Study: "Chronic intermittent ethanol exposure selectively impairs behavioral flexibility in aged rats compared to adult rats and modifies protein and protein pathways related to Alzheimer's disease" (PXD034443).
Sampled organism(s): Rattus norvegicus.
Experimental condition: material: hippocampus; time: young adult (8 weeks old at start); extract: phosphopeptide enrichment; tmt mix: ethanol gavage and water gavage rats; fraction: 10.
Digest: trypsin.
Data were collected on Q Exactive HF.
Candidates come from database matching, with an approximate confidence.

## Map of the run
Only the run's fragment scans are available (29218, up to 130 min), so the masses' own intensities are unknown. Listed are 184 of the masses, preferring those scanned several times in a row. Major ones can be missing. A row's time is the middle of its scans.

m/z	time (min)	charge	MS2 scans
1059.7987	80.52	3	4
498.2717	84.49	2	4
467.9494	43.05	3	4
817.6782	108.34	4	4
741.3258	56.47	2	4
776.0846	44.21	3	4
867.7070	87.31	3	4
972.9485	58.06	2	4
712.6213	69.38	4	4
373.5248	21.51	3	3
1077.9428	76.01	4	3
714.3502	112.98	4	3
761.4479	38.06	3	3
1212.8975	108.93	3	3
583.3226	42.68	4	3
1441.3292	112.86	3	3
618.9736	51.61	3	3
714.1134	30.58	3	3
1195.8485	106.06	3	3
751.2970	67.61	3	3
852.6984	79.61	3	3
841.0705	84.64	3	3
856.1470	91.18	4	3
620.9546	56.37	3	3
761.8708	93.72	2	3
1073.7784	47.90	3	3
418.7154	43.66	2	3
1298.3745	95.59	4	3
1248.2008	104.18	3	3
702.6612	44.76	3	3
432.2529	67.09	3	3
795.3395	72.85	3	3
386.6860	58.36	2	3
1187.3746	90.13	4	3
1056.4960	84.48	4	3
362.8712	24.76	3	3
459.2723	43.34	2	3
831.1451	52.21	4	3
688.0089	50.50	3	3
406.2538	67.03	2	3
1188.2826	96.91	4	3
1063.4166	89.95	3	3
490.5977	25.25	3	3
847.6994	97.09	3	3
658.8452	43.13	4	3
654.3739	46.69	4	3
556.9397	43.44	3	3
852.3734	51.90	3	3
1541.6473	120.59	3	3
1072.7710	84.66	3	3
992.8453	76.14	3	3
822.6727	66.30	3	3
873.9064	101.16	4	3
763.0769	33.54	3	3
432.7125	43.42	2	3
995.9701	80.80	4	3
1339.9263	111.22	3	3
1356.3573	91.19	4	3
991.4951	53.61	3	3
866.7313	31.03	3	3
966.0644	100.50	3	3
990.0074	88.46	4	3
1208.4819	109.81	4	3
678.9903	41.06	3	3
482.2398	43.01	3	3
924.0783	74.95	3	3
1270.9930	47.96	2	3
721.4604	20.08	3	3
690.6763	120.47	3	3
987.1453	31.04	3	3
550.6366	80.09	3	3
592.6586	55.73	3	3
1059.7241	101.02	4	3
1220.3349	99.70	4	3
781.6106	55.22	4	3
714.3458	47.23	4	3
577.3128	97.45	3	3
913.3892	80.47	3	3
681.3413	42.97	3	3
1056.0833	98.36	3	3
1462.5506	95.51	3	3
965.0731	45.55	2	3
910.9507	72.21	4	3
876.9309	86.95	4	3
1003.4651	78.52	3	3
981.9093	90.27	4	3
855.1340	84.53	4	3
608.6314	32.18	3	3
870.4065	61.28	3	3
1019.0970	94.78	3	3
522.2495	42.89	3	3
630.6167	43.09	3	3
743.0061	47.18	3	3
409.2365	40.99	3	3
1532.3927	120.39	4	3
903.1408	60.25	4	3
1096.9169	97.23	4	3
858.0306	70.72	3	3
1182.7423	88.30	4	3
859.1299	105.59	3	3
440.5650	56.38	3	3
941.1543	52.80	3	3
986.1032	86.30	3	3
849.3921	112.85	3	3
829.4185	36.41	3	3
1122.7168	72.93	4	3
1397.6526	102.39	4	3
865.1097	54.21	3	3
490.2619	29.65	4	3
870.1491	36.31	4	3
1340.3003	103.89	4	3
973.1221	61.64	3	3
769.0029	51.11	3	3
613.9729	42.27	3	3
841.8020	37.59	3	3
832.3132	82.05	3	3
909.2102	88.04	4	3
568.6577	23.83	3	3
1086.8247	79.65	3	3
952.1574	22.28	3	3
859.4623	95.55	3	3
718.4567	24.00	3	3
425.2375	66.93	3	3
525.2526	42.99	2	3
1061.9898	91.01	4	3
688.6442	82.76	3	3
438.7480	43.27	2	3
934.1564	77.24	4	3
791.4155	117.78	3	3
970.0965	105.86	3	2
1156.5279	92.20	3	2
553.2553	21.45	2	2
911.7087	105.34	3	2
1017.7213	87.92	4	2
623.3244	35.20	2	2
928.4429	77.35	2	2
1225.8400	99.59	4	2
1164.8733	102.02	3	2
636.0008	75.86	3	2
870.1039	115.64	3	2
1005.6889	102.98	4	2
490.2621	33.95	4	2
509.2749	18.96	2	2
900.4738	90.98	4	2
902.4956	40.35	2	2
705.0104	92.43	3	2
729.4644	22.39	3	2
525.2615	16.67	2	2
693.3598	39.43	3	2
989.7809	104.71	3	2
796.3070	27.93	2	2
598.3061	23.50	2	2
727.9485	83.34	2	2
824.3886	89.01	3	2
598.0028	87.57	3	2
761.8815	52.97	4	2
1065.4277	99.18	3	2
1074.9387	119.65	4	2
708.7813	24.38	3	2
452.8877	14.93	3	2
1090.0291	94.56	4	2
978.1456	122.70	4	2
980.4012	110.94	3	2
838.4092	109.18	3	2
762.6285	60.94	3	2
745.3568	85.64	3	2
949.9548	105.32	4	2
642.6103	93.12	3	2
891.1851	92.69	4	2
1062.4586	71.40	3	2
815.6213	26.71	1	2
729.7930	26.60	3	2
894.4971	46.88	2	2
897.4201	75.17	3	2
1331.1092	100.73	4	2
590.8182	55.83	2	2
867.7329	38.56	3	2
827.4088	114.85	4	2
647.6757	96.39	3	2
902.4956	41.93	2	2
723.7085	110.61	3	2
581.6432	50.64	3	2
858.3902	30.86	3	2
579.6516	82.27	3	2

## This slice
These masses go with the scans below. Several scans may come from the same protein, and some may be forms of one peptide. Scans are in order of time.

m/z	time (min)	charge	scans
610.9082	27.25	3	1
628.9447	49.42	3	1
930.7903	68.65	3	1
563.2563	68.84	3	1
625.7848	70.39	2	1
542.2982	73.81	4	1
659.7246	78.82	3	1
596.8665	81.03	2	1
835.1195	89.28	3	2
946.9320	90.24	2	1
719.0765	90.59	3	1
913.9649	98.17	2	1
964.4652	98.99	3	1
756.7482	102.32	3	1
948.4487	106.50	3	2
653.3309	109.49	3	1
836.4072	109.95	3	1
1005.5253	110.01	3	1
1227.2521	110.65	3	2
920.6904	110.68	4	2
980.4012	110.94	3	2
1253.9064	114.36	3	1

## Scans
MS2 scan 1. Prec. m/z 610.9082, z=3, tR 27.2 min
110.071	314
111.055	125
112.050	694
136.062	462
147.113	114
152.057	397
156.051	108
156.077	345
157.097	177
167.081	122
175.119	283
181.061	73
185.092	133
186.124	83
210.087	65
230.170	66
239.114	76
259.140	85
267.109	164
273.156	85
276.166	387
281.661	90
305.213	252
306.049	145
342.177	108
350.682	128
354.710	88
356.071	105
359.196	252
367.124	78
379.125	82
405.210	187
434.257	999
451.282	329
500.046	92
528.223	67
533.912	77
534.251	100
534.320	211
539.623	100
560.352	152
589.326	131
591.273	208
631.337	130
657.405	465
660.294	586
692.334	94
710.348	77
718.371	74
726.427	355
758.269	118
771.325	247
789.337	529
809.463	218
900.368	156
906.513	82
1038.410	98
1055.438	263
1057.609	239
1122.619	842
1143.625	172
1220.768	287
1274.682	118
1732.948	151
Peptide call: [+304.2071]-EQS[+79.9663]SQES[+79.9663]GEETR
Probability correct: 0.80
Could also be: [+304.2071]-EQSS[+79.9663]QES[+79.9663]GEETR (prob. 0.15)
Labelled peaks, taking the likeliest candidate:
y1	175.119
y2	276.166
y3	405.210
y4	534.251
y5	591.273
y6	758.269
b1	434.257
y2-NH3	259.140
y6-H3PO4	660.294
y7-H3PO4	789.337
b3-H3PO4	631.337
b4-H3PO4	718.371
b6-H2O	1055.438
a2	534.320
tag ion	305.213

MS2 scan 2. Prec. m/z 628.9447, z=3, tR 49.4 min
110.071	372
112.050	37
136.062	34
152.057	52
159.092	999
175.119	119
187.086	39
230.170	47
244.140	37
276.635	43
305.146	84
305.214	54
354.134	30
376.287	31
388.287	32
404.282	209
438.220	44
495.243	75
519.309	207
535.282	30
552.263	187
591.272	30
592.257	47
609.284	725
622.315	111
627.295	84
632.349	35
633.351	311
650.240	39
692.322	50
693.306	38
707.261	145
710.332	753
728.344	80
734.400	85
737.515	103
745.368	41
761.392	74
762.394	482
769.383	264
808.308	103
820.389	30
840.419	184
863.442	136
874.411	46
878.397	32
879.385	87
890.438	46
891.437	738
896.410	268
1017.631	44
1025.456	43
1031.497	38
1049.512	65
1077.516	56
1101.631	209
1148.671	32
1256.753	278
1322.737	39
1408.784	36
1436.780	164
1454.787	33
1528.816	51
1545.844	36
Peptide call: [+304.2071]-VDNEEWTGGGGHS[+79.9663]R
Probability correct: 0.99
Labelled peaks:
y1	175.119
y6	650.240
y7	707.261
y7²⁺	354.134
y8	808.308
b1	404.282
b2	519.309
b3	633.351
b4	762.394
b5	891.437
b6	1077.516
y2-H3PO4	244.140
y4-H3PO4	438.220
y5-H3PO4	495.243
y6-H3PO4	552.263
y6-H3PO4²⁺	276.635
y7-H3PO4	609.284
y7-H3PO4²⁺	305.146
y8-H3PO4	710.332
y9-H3PO4	896.410
y10-H3PO4	1025.456
b4-NH3	745.368
b5-NH3	874.411
a1	376.287
a4	734.400
a5	863.442
imm H	110.071
imm W	159.092
tag ion	305.214

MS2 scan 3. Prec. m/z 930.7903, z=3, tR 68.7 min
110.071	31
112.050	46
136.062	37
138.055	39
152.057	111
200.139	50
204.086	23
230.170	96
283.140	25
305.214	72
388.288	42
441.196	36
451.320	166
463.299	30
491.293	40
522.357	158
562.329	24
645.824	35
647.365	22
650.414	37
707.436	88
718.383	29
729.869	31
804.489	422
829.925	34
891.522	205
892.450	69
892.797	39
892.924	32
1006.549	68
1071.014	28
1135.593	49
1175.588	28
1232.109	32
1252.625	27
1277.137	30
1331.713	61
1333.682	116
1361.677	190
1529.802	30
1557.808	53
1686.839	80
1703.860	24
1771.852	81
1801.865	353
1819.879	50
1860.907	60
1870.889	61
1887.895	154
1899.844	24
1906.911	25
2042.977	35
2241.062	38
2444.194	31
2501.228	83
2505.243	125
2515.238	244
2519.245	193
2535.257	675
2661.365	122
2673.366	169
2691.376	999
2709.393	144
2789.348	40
Peptide call: [+304.2071]-WASS[+79.9663]REETGAPVEDSPGQAK[+304.2071]
Probability correct: 0.40
Could also be: [+304.2071]-WAS[+79.9663]SREETGAPVEDSPGQAK[+304.2071] (prob. 0.40); [+304.2071]-WASSREET[+79.9663]GAPVEDSPGQAK[+304.2071] (prob. 0.15)
Labelled peaks, taking the likeliest candidate:
y1	451.320
y2	522.357
y3	650.414
y4	707.436
y5	804.489
y6	891.522
y7	1006.549
y8	1135.593
y10	1331.713
b1	491.293
b2	562.329
b14	1899.844
b4-H3PO4	718.383
b9-H3PO4²⁺	645.824
b10-H3PO4	1361.677
b11-H3PO4²⁺	729.869
b12-H3PO4	1557.808
b13-H3PO4	1686.839
b14-H3PO4	1801.865
b17-H3PO4	2042.977
a1	463.299
internal PGQ	283.140
internal PVED	441.196
tag ion	305.214

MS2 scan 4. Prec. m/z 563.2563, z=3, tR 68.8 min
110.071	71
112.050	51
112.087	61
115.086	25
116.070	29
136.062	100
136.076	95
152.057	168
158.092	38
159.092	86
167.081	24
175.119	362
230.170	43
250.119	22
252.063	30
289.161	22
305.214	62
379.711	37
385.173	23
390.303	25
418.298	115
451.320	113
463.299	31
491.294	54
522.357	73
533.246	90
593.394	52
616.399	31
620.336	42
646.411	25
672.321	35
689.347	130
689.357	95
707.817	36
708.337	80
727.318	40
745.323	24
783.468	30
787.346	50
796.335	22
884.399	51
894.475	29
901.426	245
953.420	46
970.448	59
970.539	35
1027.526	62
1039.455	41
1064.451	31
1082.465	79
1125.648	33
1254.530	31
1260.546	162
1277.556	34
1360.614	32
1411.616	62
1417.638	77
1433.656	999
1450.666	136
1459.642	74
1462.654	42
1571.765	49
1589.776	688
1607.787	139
Peptide call: [+304.2071]-WES[+79.9663]PDRGWDR
Probability correct: 0.99
Labelled peaks:
y1	175.119
y4	533.246
y5	689.347
y7	901.426
b1	491.294
b2	620.336
y1-NH3	158.092
y5-NH3	672.321
y8-H3PO4	970.448
b3-H3PO4	689.357
b9-H3PO4²⁺	708.337
a1	463.299
internal PDRGWD	727.318
imm R-NH3	112.087
imm W	159.092
tag ion	305.214

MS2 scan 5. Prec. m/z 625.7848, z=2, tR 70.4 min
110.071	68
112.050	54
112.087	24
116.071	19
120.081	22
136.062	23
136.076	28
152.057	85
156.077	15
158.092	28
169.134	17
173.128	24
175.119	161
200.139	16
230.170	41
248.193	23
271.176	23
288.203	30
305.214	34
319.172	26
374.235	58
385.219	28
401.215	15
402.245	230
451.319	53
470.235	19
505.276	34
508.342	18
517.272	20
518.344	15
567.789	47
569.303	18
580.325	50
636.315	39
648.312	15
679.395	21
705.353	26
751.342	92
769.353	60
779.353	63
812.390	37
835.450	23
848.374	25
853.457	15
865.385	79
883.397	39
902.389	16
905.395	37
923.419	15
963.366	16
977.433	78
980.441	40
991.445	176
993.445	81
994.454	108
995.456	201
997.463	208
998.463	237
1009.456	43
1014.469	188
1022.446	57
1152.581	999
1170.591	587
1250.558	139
Peptide call: [+304.2071]-S[+79.9663]MMDNIR
Probability correct: 0.99
Labelled peaks:
y1	175.119
y2	288.203
y3	402.245
y4	517.272
y5	648.312
y6	779.353
b5	963.366
y1-NH3	158.092
y2-NH3	271.176
y3-NH3	385.219
b2-H3PO4	505.276
b3-H3PO4	636.315
b4-H3PO4	751.342
b5-H3PO4	865.385
p	1250.558
imm R-NH3	112.087
tag ion	305.214

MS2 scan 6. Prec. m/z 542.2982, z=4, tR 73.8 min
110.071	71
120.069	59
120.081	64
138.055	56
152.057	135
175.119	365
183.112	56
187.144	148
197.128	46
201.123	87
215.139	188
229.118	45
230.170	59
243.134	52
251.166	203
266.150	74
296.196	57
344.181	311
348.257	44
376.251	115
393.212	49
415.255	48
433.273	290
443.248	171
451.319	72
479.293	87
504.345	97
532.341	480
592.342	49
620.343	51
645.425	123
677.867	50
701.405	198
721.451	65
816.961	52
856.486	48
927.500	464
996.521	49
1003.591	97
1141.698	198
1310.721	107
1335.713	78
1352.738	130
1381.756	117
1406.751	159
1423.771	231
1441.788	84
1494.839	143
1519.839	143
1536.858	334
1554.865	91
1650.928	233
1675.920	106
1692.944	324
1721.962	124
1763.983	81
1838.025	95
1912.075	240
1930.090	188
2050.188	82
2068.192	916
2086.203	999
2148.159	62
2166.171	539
Peptide call: [+304.2071]-AGVLASLRS[+79.9663]PEAEAVRR
Probability correct: 0.90
Could also be: [+304.2071]-AGVLAS[+79.9663]LRSPEAEAVRR (prob. 0.05)
Labelled peaks, taking the likeliest candidate:
y1	175.119
y4²⁺	251.166
y6	701.405
y8	927.500
b1	376.251
b2	433.273
b3	532.341
b4	645.425
b9²⁺	620.343
y12-H3PO4	1352.738
y13-H3PO4	1423.771
y14-H3PO4	1536.858
y16-H3PO4	1692.944
b9-H3PO4	1141.698
a1	348.257
a3	504.345
p	2166.171

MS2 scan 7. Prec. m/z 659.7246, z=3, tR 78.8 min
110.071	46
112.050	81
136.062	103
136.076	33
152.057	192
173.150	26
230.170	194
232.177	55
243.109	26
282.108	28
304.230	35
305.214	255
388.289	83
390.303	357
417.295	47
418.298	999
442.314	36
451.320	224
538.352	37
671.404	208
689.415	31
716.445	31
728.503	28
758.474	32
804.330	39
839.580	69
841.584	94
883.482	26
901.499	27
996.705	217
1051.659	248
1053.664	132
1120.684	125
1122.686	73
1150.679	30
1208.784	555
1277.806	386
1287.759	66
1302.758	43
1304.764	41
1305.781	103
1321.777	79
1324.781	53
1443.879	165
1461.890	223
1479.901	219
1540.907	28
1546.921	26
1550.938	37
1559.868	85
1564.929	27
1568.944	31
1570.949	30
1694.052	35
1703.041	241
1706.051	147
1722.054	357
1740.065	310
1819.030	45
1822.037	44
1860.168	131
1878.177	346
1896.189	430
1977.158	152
Peptide call: [+304.2071]-IPSS[+79.9663]PDLK[+304.2071]K[+304.2071]
Probability correct: 0.90
Could also be: [+304.2071]-IPS[+79.9663]SPDLK[+304.2071]K[+304.2071] (prob. 0.05)
Labelled peaks, taking the likeliest candidate:
y1	451.320
y2²⁺	442.314
y3	996.705
y5	1208.784
y8	1559.868
b1	418.298
y6-H3PO4	1277.806
y8-H3PO4	1461.890
b4-H3PO4	671.404
b6-H3PO4	883.482
a1	390.303
p	1977.158
internal PDLK[+304.2071]	758.474
tag ion	305.214

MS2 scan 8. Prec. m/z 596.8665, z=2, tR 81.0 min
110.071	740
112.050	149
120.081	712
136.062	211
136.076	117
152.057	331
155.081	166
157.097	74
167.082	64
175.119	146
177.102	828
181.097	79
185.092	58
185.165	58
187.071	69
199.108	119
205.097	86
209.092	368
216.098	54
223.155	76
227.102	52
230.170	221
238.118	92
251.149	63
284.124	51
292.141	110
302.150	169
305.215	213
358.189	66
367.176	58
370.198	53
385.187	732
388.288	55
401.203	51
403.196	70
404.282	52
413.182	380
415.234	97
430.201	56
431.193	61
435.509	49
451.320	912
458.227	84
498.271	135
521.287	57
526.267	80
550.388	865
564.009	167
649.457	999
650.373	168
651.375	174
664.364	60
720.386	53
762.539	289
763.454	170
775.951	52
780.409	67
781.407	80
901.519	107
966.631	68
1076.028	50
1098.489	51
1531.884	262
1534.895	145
Peptide call: EPGFIVVK[+304.2071]
Probability correct: 0.99
Labelled peaks:
y1	451.320
y2	550.388
y3	649.457
y4	762.539
y6	966.631
b2	227.102
b3	284.124
b4	431.193
b2-H2O	209.092
b4-H2O	413.182
b5-H2O	526.267
a2	199.108
a4	403.196
internal PG	155.081
internal GF-CO	177.102
internal GF	205.097
internal PGF	302.150
internal PGFI	415.234
imm F	120.081
tag ion	305.215

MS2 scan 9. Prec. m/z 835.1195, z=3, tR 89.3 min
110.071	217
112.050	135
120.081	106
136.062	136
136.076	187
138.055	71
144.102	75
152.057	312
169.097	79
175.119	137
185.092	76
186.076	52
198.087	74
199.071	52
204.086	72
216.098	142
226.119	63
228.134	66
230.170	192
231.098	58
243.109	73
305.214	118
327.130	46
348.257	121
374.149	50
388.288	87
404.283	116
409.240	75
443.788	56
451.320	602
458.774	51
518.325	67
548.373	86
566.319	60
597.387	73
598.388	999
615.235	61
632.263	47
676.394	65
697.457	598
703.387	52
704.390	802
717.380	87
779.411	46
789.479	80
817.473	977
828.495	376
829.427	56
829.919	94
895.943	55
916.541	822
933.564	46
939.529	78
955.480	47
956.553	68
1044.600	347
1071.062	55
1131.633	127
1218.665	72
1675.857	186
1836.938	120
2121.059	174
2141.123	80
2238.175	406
Peptide call: [+304.2071]-VNGEIVQSSNTNQMVFK[+304.2071]
Probability correct: 0.99
Labelled peaks:
y1	451.320
y2	598.388
y3	697.457
y4	828.495
y5	956.553
b1	404.283
b2	518.325
b4	704.390
b5	817.473
b6	916.541
b7	1044.600
b8	1131.633
b9	1218.665
b13	1675.857
y5-NH3	939.529
a4	676.394
a5	789.479
internal QS-H2O	198.087
internal QS	216.098
internal VQ	228.134
internal NQ	243.109
internal NQM	374.149
imm F	120.081
tag ion	305.214

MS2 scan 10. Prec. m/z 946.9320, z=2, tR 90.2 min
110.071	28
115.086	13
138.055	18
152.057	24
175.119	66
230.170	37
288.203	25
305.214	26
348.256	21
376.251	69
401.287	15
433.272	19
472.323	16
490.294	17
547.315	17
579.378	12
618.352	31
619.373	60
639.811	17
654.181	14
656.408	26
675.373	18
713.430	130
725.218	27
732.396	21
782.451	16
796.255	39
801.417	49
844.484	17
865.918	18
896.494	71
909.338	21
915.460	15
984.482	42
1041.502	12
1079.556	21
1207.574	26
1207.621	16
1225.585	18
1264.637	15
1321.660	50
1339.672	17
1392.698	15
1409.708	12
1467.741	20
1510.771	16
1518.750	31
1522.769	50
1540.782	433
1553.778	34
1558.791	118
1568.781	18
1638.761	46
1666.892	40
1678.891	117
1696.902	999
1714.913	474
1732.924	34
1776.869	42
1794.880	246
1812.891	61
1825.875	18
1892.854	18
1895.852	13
Peptide call: [+304.2071]-AGGGAGGS[+79.9663]GGS[+79.9663]GPSAILR
Probability correct: 0.99
Labelled peaks:
y1	175.119
y2	288.203
y3	401.287
y4	472.323
y6	656.408
y7	713.430
b1	376.251
b2	433.272
b3	490.294
b4	547.315
b5	618.352
b6	675.373
b7	732.396
y8-H3PO4	782.451
y10-H3PO4	896.494
b8-H3PO4	801.417
b10-H3PO4	915.460
a1	348.256
p	1892.854
tag ion	305.214

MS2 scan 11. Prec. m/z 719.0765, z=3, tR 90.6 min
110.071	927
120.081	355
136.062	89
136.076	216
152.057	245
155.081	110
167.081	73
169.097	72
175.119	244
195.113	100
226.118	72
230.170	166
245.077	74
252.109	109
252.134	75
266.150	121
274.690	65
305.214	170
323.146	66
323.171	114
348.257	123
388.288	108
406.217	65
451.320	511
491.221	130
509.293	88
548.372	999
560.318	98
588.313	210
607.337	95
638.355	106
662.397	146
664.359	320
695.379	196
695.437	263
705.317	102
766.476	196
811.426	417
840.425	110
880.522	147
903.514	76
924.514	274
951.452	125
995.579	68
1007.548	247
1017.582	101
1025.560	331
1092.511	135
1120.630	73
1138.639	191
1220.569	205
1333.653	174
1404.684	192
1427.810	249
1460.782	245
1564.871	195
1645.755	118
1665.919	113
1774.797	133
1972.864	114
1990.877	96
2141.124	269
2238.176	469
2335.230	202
Peptide call: [+304.2071]-GSSAGFLTLHNAFPK[+304.2071]
Probability correct: 0.99
Labelled peaks:
y1	451.320
y2	548.372
y2²⁺	274.690
y3	695.437
y4	766.476
y5	880.522
y6	1017.582
y6²⁺	509.293
b4	607.337
b5	664.359
b6	811.426
b7	924.514
b8	1025.560
b9	1138.639
b10²⁺	638.355
b11²⁺	695.379
b12	1460.782
b8-H2O	1007.548
b9-H2O	1120.630
internal HN	252.109
internal HNA	323.146
imm H	110.071
imm F	120.081
tag ion	305.214

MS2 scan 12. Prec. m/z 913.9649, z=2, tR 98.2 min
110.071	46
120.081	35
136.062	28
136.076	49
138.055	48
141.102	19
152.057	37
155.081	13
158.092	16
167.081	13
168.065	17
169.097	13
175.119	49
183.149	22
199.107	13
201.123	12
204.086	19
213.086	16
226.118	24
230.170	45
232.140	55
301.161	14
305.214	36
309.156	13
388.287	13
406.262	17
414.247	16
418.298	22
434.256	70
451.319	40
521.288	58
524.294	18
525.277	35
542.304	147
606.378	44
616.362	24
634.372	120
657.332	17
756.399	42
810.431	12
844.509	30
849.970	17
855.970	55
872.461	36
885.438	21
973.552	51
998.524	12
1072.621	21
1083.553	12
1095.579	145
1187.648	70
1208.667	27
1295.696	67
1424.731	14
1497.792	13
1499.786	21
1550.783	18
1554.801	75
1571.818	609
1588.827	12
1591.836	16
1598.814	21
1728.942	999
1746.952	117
Peptide call: [+304.2071]-ESLPIEVDQLS[+79.9663]GR
Probability correct: 0.99
Labelled peaks:
y1	175.119
y2	232.140
b1	434.256
b2	521.288
b3	634.372
b5	844.509
b6	973.552
b7	1072.621
b8	1187.648
y1-NH3	158.092
y3-H3PO4	301.161
y4-H3PO4	414.247
y5-H3PO4	542.304
y6-H3PO4	657.332
y7-H3PO4	756.399
y8-H3PO4	885.438
y9-H3PO4	998.524
y10-H3PO4	1095.579
y11-H3PO4	1208.667
y12-H3PO4	1295.696
b3-H2O	616.362
a1	406.262
a3	606.378
tag ion	305.214

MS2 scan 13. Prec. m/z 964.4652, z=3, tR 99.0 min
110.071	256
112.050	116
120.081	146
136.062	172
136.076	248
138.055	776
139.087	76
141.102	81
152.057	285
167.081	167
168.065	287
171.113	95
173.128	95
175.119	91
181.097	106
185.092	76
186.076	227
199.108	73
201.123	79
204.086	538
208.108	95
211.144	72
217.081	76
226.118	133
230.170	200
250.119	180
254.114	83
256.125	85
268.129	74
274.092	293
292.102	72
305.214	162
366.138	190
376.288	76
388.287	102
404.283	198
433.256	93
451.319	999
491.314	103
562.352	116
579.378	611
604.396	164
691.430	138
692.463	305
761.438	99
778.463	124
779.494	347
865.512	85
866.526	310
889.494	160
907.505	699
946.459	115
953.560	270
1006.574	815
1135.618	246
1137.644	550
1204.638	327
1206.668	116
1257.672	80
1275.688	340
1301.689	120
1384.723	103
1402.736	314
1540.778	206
Peptide call: [+304.2071]-VSISSEVES[+79.9663]PTSS[+79.9663]PSSSSLQK[+304.2071]
Probability correct: 0.85
Could also be: [+304.2071]-VSISSEVESPTS[+79.9663]S[+79.9663]PSSSSLQK[+304.2071] (prob. 0.05); [+304.2071]-VSISSEVES[+79.9663]PTS[+79.9663]SPSSSSLQK[+304.2071] (prob. 0.05)
Labelled peaks, taking the likeliest candidate:
y1	451.319
y2	579.378
y3	692.463
y4	779.494
y5	866.526
y6	953.560
y8	1137.644
b1	404.283
b2	491.314
b3	604.396
b4	691.430
b5	778.463
b6	907.505
b7	1006.574
b8	1135.618
y2-NH3	562.352
y9-H3PO4	1206.668
b6-H2O	889.494
b9-H3PO4	1204.638
b10-H3PO4	1301.689
b11-H3PO4	1402.736
a1	376.288
internal PS-H2O	167.081
internal PT-CO	171.113
internal SI-CO	173.128
internal PT-H2O	181.097
internal PS	185.092
internal PT	199.108
internal SI	201.123
internal SE	217.081
tag ion	305.214

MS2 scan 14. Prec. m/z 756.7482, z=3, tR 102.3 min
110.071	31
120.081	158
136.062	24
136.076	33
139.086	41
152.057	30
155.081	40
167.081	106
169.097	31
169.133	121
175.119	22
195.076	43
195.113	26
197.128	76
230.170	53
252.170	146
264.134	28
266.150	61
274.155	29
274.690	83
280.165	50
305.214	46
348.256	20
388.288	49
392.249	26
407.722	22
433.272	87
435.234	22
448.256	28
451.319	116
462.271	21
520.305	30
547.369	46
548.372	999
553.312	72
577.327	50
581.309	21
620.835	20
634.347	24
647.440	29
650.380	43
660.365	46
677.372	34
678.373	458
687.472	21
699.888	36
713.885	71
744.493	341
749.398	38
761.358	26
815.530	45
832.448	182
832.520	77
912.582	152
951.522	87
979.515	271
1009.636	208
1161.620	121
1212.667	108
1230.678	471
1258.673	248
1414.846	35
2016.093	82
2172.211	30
Peptide call: [+304.2071]-QSGTPGFLS[+79.9663]PPAPVPK[+304.2071]
Probability correct: 0.99
Labelled peaks:
y1	451.319
y2	548.372
y2²⁺	274.690
y3	647.440
y4	744.493
y5	815.530
y6	912.582
y7	1009.636
b1	433.272
b2	520.305
b3	577.327
b4	678.373
b6	832.448
b7	979.515
b4-H2O	660.365
b9-H3PO4	1161.620
b10-H3PO4	1258.673
a4	650.380
a7	951.522
internal PG	155.081
internal PA	169.097
internal PV-CO	169.133
internal PP	195.113
internal PV	197.128
internal PPA	266.150
internal PPAPV	462.271
imm F	120.081
tag ion	305.214

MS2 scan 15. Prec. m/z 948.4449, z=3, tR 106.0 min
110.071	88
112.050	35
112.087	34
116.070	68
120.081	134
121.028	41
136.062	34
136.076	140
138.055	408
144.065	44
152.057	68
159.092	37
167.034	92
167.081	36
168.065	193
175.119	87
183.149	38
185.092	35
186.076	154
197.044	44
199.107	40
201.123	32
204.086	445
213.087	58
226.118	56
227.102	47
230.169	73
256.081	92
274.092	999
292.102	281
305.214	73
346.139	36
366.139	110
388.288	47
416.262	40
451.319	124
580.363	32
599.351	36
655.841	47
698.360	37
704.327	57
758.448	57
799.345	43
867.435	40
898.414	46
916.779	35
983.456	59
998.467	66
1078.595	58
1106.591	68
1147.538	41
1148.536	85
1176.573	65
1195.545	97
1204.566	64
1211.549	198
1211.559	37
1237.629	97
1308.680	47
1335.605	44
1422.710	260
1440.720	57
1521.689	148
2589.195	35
Peptide call: unidentified

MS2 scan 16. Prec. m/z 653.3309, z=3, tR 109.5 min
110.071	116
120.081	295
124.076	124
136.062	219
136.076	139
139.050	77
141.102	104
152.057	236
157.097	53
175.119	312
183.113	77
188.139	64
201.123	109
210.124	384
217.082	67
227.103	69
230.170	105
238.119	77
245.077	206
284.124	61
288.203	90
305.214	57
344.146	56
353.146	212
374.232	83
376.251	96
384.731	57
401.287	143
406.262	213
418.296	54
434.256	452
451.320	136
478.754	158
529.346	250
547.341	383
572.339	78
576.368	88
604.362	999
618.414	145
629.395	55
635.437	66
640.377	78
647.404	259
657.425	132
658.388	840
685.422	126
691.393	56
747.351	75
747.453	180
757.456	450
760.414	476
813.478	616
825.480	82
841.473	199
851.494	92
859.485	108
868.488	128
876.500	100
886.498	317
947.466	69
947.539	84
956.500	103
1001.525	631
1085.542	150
Peptide call: [+304.2071]-ELGSS[+79.9663]VDEVEQLIR
Probability correct: 0.95
Could also be: [+304.2071]-ELGS[+79.9663]SVDEVEQLIR (prob. 0.05)
Labelled peaks, taking the likeliest candidate:
y1	175.119
y2	288.203
y3	401.287
y4	529.346
y5	658.388
y6	757.456
y7	886.498
y8	1001.525
b1	434.256
b2	547.341
b3	604.362
b4	691.393
y5-H2O	640.377
y7-H2O	868.488
b5-H3PO4	760.414
b6-H3PO4	859.485
a1	406.262
a3	576.368
internal DE-CO	217.082
internal DE	245.077
internal VDE	344.146
tag ion	305.214

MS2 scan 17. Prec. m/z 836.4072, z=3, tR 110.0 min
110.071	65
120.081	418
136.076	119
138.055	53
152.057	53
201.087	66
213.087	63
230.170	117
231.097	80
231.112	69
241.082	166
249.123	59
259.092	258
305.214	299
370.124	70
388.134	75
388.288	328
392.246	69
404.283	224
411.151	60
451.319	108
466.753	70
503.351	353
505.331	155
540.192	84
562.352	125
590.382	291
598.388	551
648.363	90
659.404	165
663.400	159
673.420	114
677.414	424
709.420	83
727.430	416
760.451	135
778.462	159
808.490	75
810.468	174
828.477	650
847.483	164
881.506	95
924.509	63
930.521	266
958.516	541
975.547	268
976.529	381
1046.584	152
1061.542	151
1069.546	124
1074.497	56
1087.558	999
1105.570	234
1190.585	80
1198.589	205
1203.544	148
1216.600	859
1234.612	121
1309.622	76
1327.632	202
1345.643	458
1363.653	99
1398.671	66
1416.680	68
Peptide call: [+304.2071]-VVSSTS[+79.9663]EEEEAFTEK[+304.2071]F
Probability correct: 0.98
Labelled peaks:
y2	598.388
y3	727.430
y4	828.477
y5	975.547
y6	1046.584
b1	404.283
b2	503.351
b3	590.382
b4	677.414
b5	778.462
b7	1074.497
b8	1203.544
y3-H2O	709.420
y4-H2O	810.468
y5-NH3	958.516
y9-NH3	1416.680
b4-H2O	659.404
b5-H2O	760.451
b6-H3PO4	847.483
b7-H3PO4	976.529
b8-H3PO4	1105.570
b9-H3PO4	1234.612
b10-H3PO4	1363.653
internal EA	201.087
internal TE-H2O	213.087
internal TE	231.097
internal FT-H2O	231.112
internal EE-H2O	241.082
internal FT	249.123
internal EE	259.092
internal EEE-H2O	370.124
internal EEE	388.134
internal EK[+304.2071]	562.352
internal TEK[+304.2071]	663.400
imm F	120.081
tag ion	305.214

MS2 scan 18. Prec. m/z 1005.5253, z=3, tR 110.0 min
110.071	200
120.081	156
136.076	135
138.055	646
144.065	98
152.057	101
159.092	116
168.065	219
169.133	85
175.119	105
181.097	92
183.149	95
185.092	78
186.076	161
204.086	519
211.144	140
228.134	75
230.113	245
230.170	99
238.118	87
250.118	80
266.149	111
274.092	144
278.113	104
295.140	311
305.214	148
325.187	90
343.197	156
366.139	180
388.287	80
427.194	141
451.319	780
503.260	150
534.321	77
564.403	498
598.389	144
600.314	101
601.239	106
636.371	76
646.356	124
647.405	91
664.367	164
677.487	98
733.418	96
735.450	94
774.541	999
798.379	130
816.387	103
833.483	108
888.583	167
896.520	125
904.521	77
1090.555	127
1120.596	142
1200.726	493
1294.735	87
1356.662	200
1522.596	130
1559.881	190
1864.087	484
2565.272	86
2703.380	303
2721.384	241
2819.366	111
Peptide call: unassigned

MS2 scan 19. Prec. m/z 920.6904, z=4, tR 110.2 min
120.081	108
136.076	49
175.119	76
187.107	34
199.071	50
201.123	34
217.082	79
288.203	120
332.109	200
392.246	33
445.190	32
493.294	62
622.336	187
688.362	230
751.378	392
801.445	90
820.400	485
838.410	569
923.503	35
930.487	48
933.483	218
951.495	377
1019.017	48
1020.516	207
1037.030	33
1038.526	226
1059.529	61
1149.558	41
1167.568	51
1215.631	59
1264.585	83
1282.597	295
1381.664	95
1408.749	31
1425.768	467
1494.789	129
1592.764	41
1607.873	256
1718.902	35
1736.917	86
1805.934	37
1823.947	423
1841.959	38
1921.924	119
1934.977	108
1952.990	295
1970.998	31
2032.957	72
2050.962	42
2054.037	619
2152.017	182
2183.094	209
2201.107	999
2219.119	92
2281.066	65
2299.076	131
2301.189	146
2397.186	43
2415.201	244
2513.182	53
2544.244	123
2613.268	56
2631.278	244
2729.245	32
Peptide call: [+304.2071]-STEESLSEDVFTESELS[+79.9663]PIREELPSSELR
Probability correct: 0.99
Labelled peaks:
y1	175.119
y2	288.203
y6	688.362
y7	801.445
y8	930.487
y9	1059.529
y10	1215.631
y12	1425.768
y13	1592.764
y16	1921.924
y17	2050.962
y18	2152.017
y19	2299.076
y21	2513.182
y23	2729.245
b1	392.246
b2	493.294
b3	622.336
b4	751.378
b5	838.410
b6	951.495
b7	1038.526
b8	1167.568
b9	1282.597
b10	1381.664
y12-NH3	1408.749
y13-H3PO4	1494.789
y14-H3PO4	1607.873
y15-H3PO4	1736.917
y16-H3PO4	1823.947
y17-H3PO4	1952.990
y17-H2O	2032.957
y18-H3PO4	2054.037
y19-H3PO4	2201.107
y19-H2O	2281.066
y21-H3PO4	2415.201
y22-H3PO4	2544.244
y23-H3PO4	2631.278
b5-H2O	820.400
b6-H2O	933.483
b7-H2O	1020.516
b8-H2O	1149.558
b9-H2O	1264.585
a6	923.503
internal ES-H2O	199.071
internal SL	201.123
internal ES	217.082
internal SED	332.109
internal LSED	445.190
imm F	120.081

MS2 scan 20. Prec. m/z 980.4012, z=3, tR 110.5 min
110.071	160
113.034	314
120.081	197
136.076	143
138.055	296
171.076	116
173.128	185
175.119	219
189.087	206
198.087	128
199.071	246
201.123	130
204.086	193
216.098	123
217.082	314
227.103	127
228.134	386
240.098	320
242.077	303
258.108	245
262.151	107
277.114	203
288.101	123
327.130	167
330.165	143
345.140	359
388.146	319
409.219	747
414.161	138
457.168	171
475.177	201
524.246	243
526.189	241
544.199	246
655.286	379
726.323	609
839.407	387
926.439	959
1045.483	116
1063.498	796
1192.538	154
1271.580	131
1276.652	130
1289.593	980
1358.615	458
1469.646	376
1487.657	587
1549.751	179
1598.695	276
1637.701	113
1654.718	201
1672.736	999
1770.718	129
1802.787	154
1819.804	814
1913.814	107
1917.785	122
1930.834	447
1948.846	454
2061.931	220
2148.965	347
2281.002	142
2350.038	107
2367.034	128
Peptide call: unassigned

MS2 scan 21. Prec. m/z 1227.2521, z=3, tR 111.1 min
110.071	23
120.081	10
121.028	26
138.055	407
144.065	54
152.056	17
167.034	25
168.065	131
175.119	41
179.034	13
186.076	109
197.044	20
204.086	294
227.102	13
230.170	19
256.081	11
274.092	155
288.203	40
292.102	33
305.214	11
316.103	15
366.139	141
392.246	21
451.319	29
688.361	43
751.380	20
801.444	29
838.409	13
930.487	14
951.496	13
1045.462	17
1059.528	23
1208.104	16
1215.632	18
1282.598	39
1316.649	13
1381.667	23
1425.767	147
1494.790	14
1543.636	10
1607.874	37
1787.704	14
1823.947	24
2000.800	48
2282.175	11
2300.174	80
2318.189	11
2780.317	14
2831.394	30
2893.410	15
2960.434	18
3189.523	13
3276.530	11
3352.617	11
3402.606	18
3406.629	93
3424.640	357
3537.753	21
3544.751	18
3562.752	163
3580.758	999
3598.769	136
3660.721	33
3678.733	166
The same neutral mass as scan 19, in a different charge state. Shared peaks include that scan's y1, y2, y6, y7, y8, y9, y10 and y12.
Peptide call: [+304.2071]-STEESLSEDVFTESELS[+79.9663]PIREELPSSELR
Probability correct: 0.95
Labelled peaks:
y1	175.119
y2	288.203
y6	688.361
y7	801.444
y8	930.487
y9	1059.528
y10	1215.632
y12	1425.767
b1	392.246
b4	751.380
b5	838.409
b6	951.496
b9	1282.598
b10	1381.667
y13-H3PO4	1494.790
y14-H3PO4	1607.874
y16-H3PO4	1823.947
y20-H3PO4	2300.174
y21-H3PO4²⁺	1208.104
y25-H3PO4	2831.394
y26-H3PO4	2960.434
imm F	120.081
tag ion	305.214

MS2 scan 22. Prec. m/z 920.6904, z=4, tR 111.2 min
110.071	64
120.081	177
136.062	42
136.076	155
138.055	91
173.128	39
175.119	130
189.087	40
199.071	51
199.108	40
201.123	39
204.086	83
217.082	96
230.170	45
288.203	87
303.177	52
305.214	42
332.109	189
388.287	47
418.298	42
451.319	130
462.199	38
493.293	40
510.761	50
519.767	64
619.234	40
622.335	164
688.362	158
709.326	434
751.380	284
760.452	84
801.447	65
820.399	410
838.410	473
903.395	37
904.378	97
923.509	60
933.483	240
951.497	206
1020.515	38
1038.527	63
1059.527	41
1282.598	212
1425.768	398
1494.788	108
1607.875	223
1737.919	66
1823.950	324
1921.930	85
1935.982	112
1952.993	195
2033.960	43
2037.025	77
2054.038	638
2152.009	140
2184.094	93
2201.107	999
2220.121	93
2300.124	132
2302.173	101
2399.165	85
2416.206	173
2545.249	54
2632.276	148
The same precursor as scan 19. The peaks in common include that scan's y1, y2, y6, y7, y9, y12, y16 and y18.
Peptide call: [+304.2071]-STEESLSEDVFTESELS[+79.9663]PIREELPSSELR
Probability correct: 0.98
Labelled peaks:
y1	175.119
y2	288.203
y6	688.362
y7	801.447
y9	1059.527
y12	1425.768
y16	1921.930
y18	2152.009
b2	493.293
b3	622.335
b4	751.380
b5	838.410
b6	951.497
b7	1038.527
b9	1282.598
y13-H3PO4	1494.788
y14-H3PO4	1607.875
y16-H3PO4	1823.950
y17-H3PO4	1952.993
y18-H3PO4	2054.038
y19-H3PO4	2201.107
b5-H2O	820.399
b6-H2O	933.483
b7-H2O	1020.515
internal SL-CO	173.128
internal ES-CO	189.087
internal ES-H2O	199.071
internal SL	201.123
internal ES	217.082
internal SED	332.109
imm F	120.081
tag ion	305.214

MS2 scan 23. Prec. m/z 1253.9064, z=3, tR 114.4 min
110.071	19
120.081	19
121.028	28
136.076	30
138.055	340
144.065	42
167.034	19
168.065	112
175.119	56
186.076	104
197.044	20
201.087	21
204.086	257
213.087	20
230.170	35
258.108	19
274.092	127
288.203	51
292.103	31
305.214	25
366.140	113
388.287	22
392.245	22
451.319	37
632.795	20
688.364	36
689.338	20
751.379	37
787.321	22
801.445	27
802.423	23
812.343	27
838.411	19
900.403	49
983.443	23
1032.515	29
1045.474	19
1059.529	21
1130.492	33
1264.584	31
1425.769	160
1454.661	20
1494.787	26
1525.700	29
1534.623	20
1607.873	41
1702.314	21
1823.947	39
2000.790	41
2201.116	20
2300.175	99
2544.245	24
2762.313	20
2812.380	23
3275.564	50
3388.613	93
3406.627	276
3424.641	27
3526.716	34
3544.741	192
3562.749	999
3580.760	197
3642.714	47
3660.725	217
Relative to scan 21, the neutral mass is about 79.96 Da heavier. Recurring here: scan 21's b4, b5, y1, y2, y6, y7, y9 and y12.
Peptide call: [+304.2071]-STEESLS[+79.9663]EDVFTESELS[+79.9663]PIREELPSSELR
Probability correct: 0.95
Labelled peaks:
y1	175.119
y2	288.203
y6	688.364
y7	801.445
y9	1059.529
y12	1425.769
b1	392.245
b4	751.379
b5	838.411
y13-H3PO4	1494.787
y14-H3PO4	1607.873
y16-H3PO4	1823.947
y19-H3PO4	2201.116
y20-H3PO4	2300.175
y22-H3PO4	2544.245
b9-H3PO4	1264.584
imm F	120.081
tag ion	305.214

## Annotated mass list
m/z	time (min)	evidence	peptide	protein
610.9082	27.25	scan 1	[+304.2071]-EQS[+79.9663]SQES[+79.9663]GEETR (site uncertain)	Chgb
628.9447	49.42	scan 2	[+304.2071]-VDNEEWTGGGGHS[+79.9663]R	Chgb
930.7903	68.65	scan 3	[+304.2071]-WASS[+79.9663]REETGAPVEDSPGQAK[+304.2071] (site uncertain)	Chgb
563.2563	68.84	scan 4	[+304.2071]-WES[+79.9663]PDRGWDR	Sptbn4
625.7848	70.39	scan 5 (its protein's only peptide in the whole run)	[+304.2071]-S[+79.9663]MMDNIR	Smim18 (rests on one peptide)
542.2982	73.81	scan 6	[+304.2071]-AGVLASLRS[+79.9663]PEAEAVRR (site uncertain)	Sptbn4
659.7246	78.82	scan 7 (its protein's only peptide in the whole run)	[+304.2071]-IPSS[+79.9663]PDLK[+304.2071]K[+304.2071] (site uncertain)	Kcna2 (rests on one peptide)
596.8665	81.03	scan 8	EPGFIVVK[+304.2071]	Oxr1
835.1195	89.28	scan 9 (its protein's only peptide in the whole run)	[+304.2071]-VNGEIVQSSNTNQMVFK[+304.2071]	Fahd2a (rests on one peptide)
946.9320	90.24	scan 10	[+304.2071]-AGGGAGGS[+79.9663]GGS[+79.9663]GPSAILR	Cacng8
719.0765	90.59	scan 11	[+304.2071]-GSSAGFLTLHNAFPK[+304.2071]	Cacng8
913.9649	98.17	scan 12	[+304.2071]-ESLPIEVDQLS[+79.9663]GR	Oxr1
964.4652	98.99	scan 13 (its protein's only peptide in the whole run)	[+304.2071]-VSISSEVES[+79.9663]PTSS[+79.9663]PSSSSLQK[+304.2071] (site uncertain)	Atp7a (rests on one peptide)
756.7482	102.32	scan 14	[+304.2071]-QSGTPGFLS[+79.9663]PPAPVPK[+304.2071]	Wnk1
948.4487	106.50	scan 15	no label	-
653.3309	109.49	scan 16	[+304.2071]-ELGSS[+79.9663]VDEVEQLIR (site uncertain)	Sptbn4
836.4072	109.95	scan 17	[+304.2071]-VVSSTS[+79.9663]EEEEAFTEK[+304.2071]F	Oxr1
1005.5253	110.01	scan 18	no label	-
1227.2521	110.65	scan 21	[+304.2071]-STEESLSEDVFTESELS[+79.9663]PIREELPSSELR	Oxr1
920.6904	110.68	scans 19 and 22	[+304.2071]-STEESLSEDVFTESELS[+79.9663]PIREELPSSELR	Oxr1
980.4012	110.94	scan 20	no label	-
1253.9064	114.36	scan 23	[+304.2071]-STEESLS[+79.9663]EDVFTESELS[+79.9663]PIREELPSSELR	Oxr1

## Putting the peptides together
- Scans 1, 2 and 3: 3 peptides of Secretogranin-1 (Chgb, O35314). These scans cover residues 97-130 and 230-241 of its 675 residues.
- Scans 4, 6 and 16: 3 peptides of Spectrin, beta, non-erythrocytic 4 (Sptbn4, A0A0G2K677). These scans cover residues 74-83, 1622-1638 and 2119-2132 of its 2609 residues.
- Scans 8, 12, 17, 19, 21, 22 and 23: 4 peptides of Oxidation resistance protein 1 (Oxr1, Q4V8B0). These scans cover residues 192-207, 277-289, 323-351 and 617-624 of its 839 residues.
- Scans 10 and 11: 2 peptides of Voltage-dependent calcium channel gamma-8 subunit (Cacng8, Q8VHW5). These scans cover residues 244-261 and 356-370 of its 421 residues.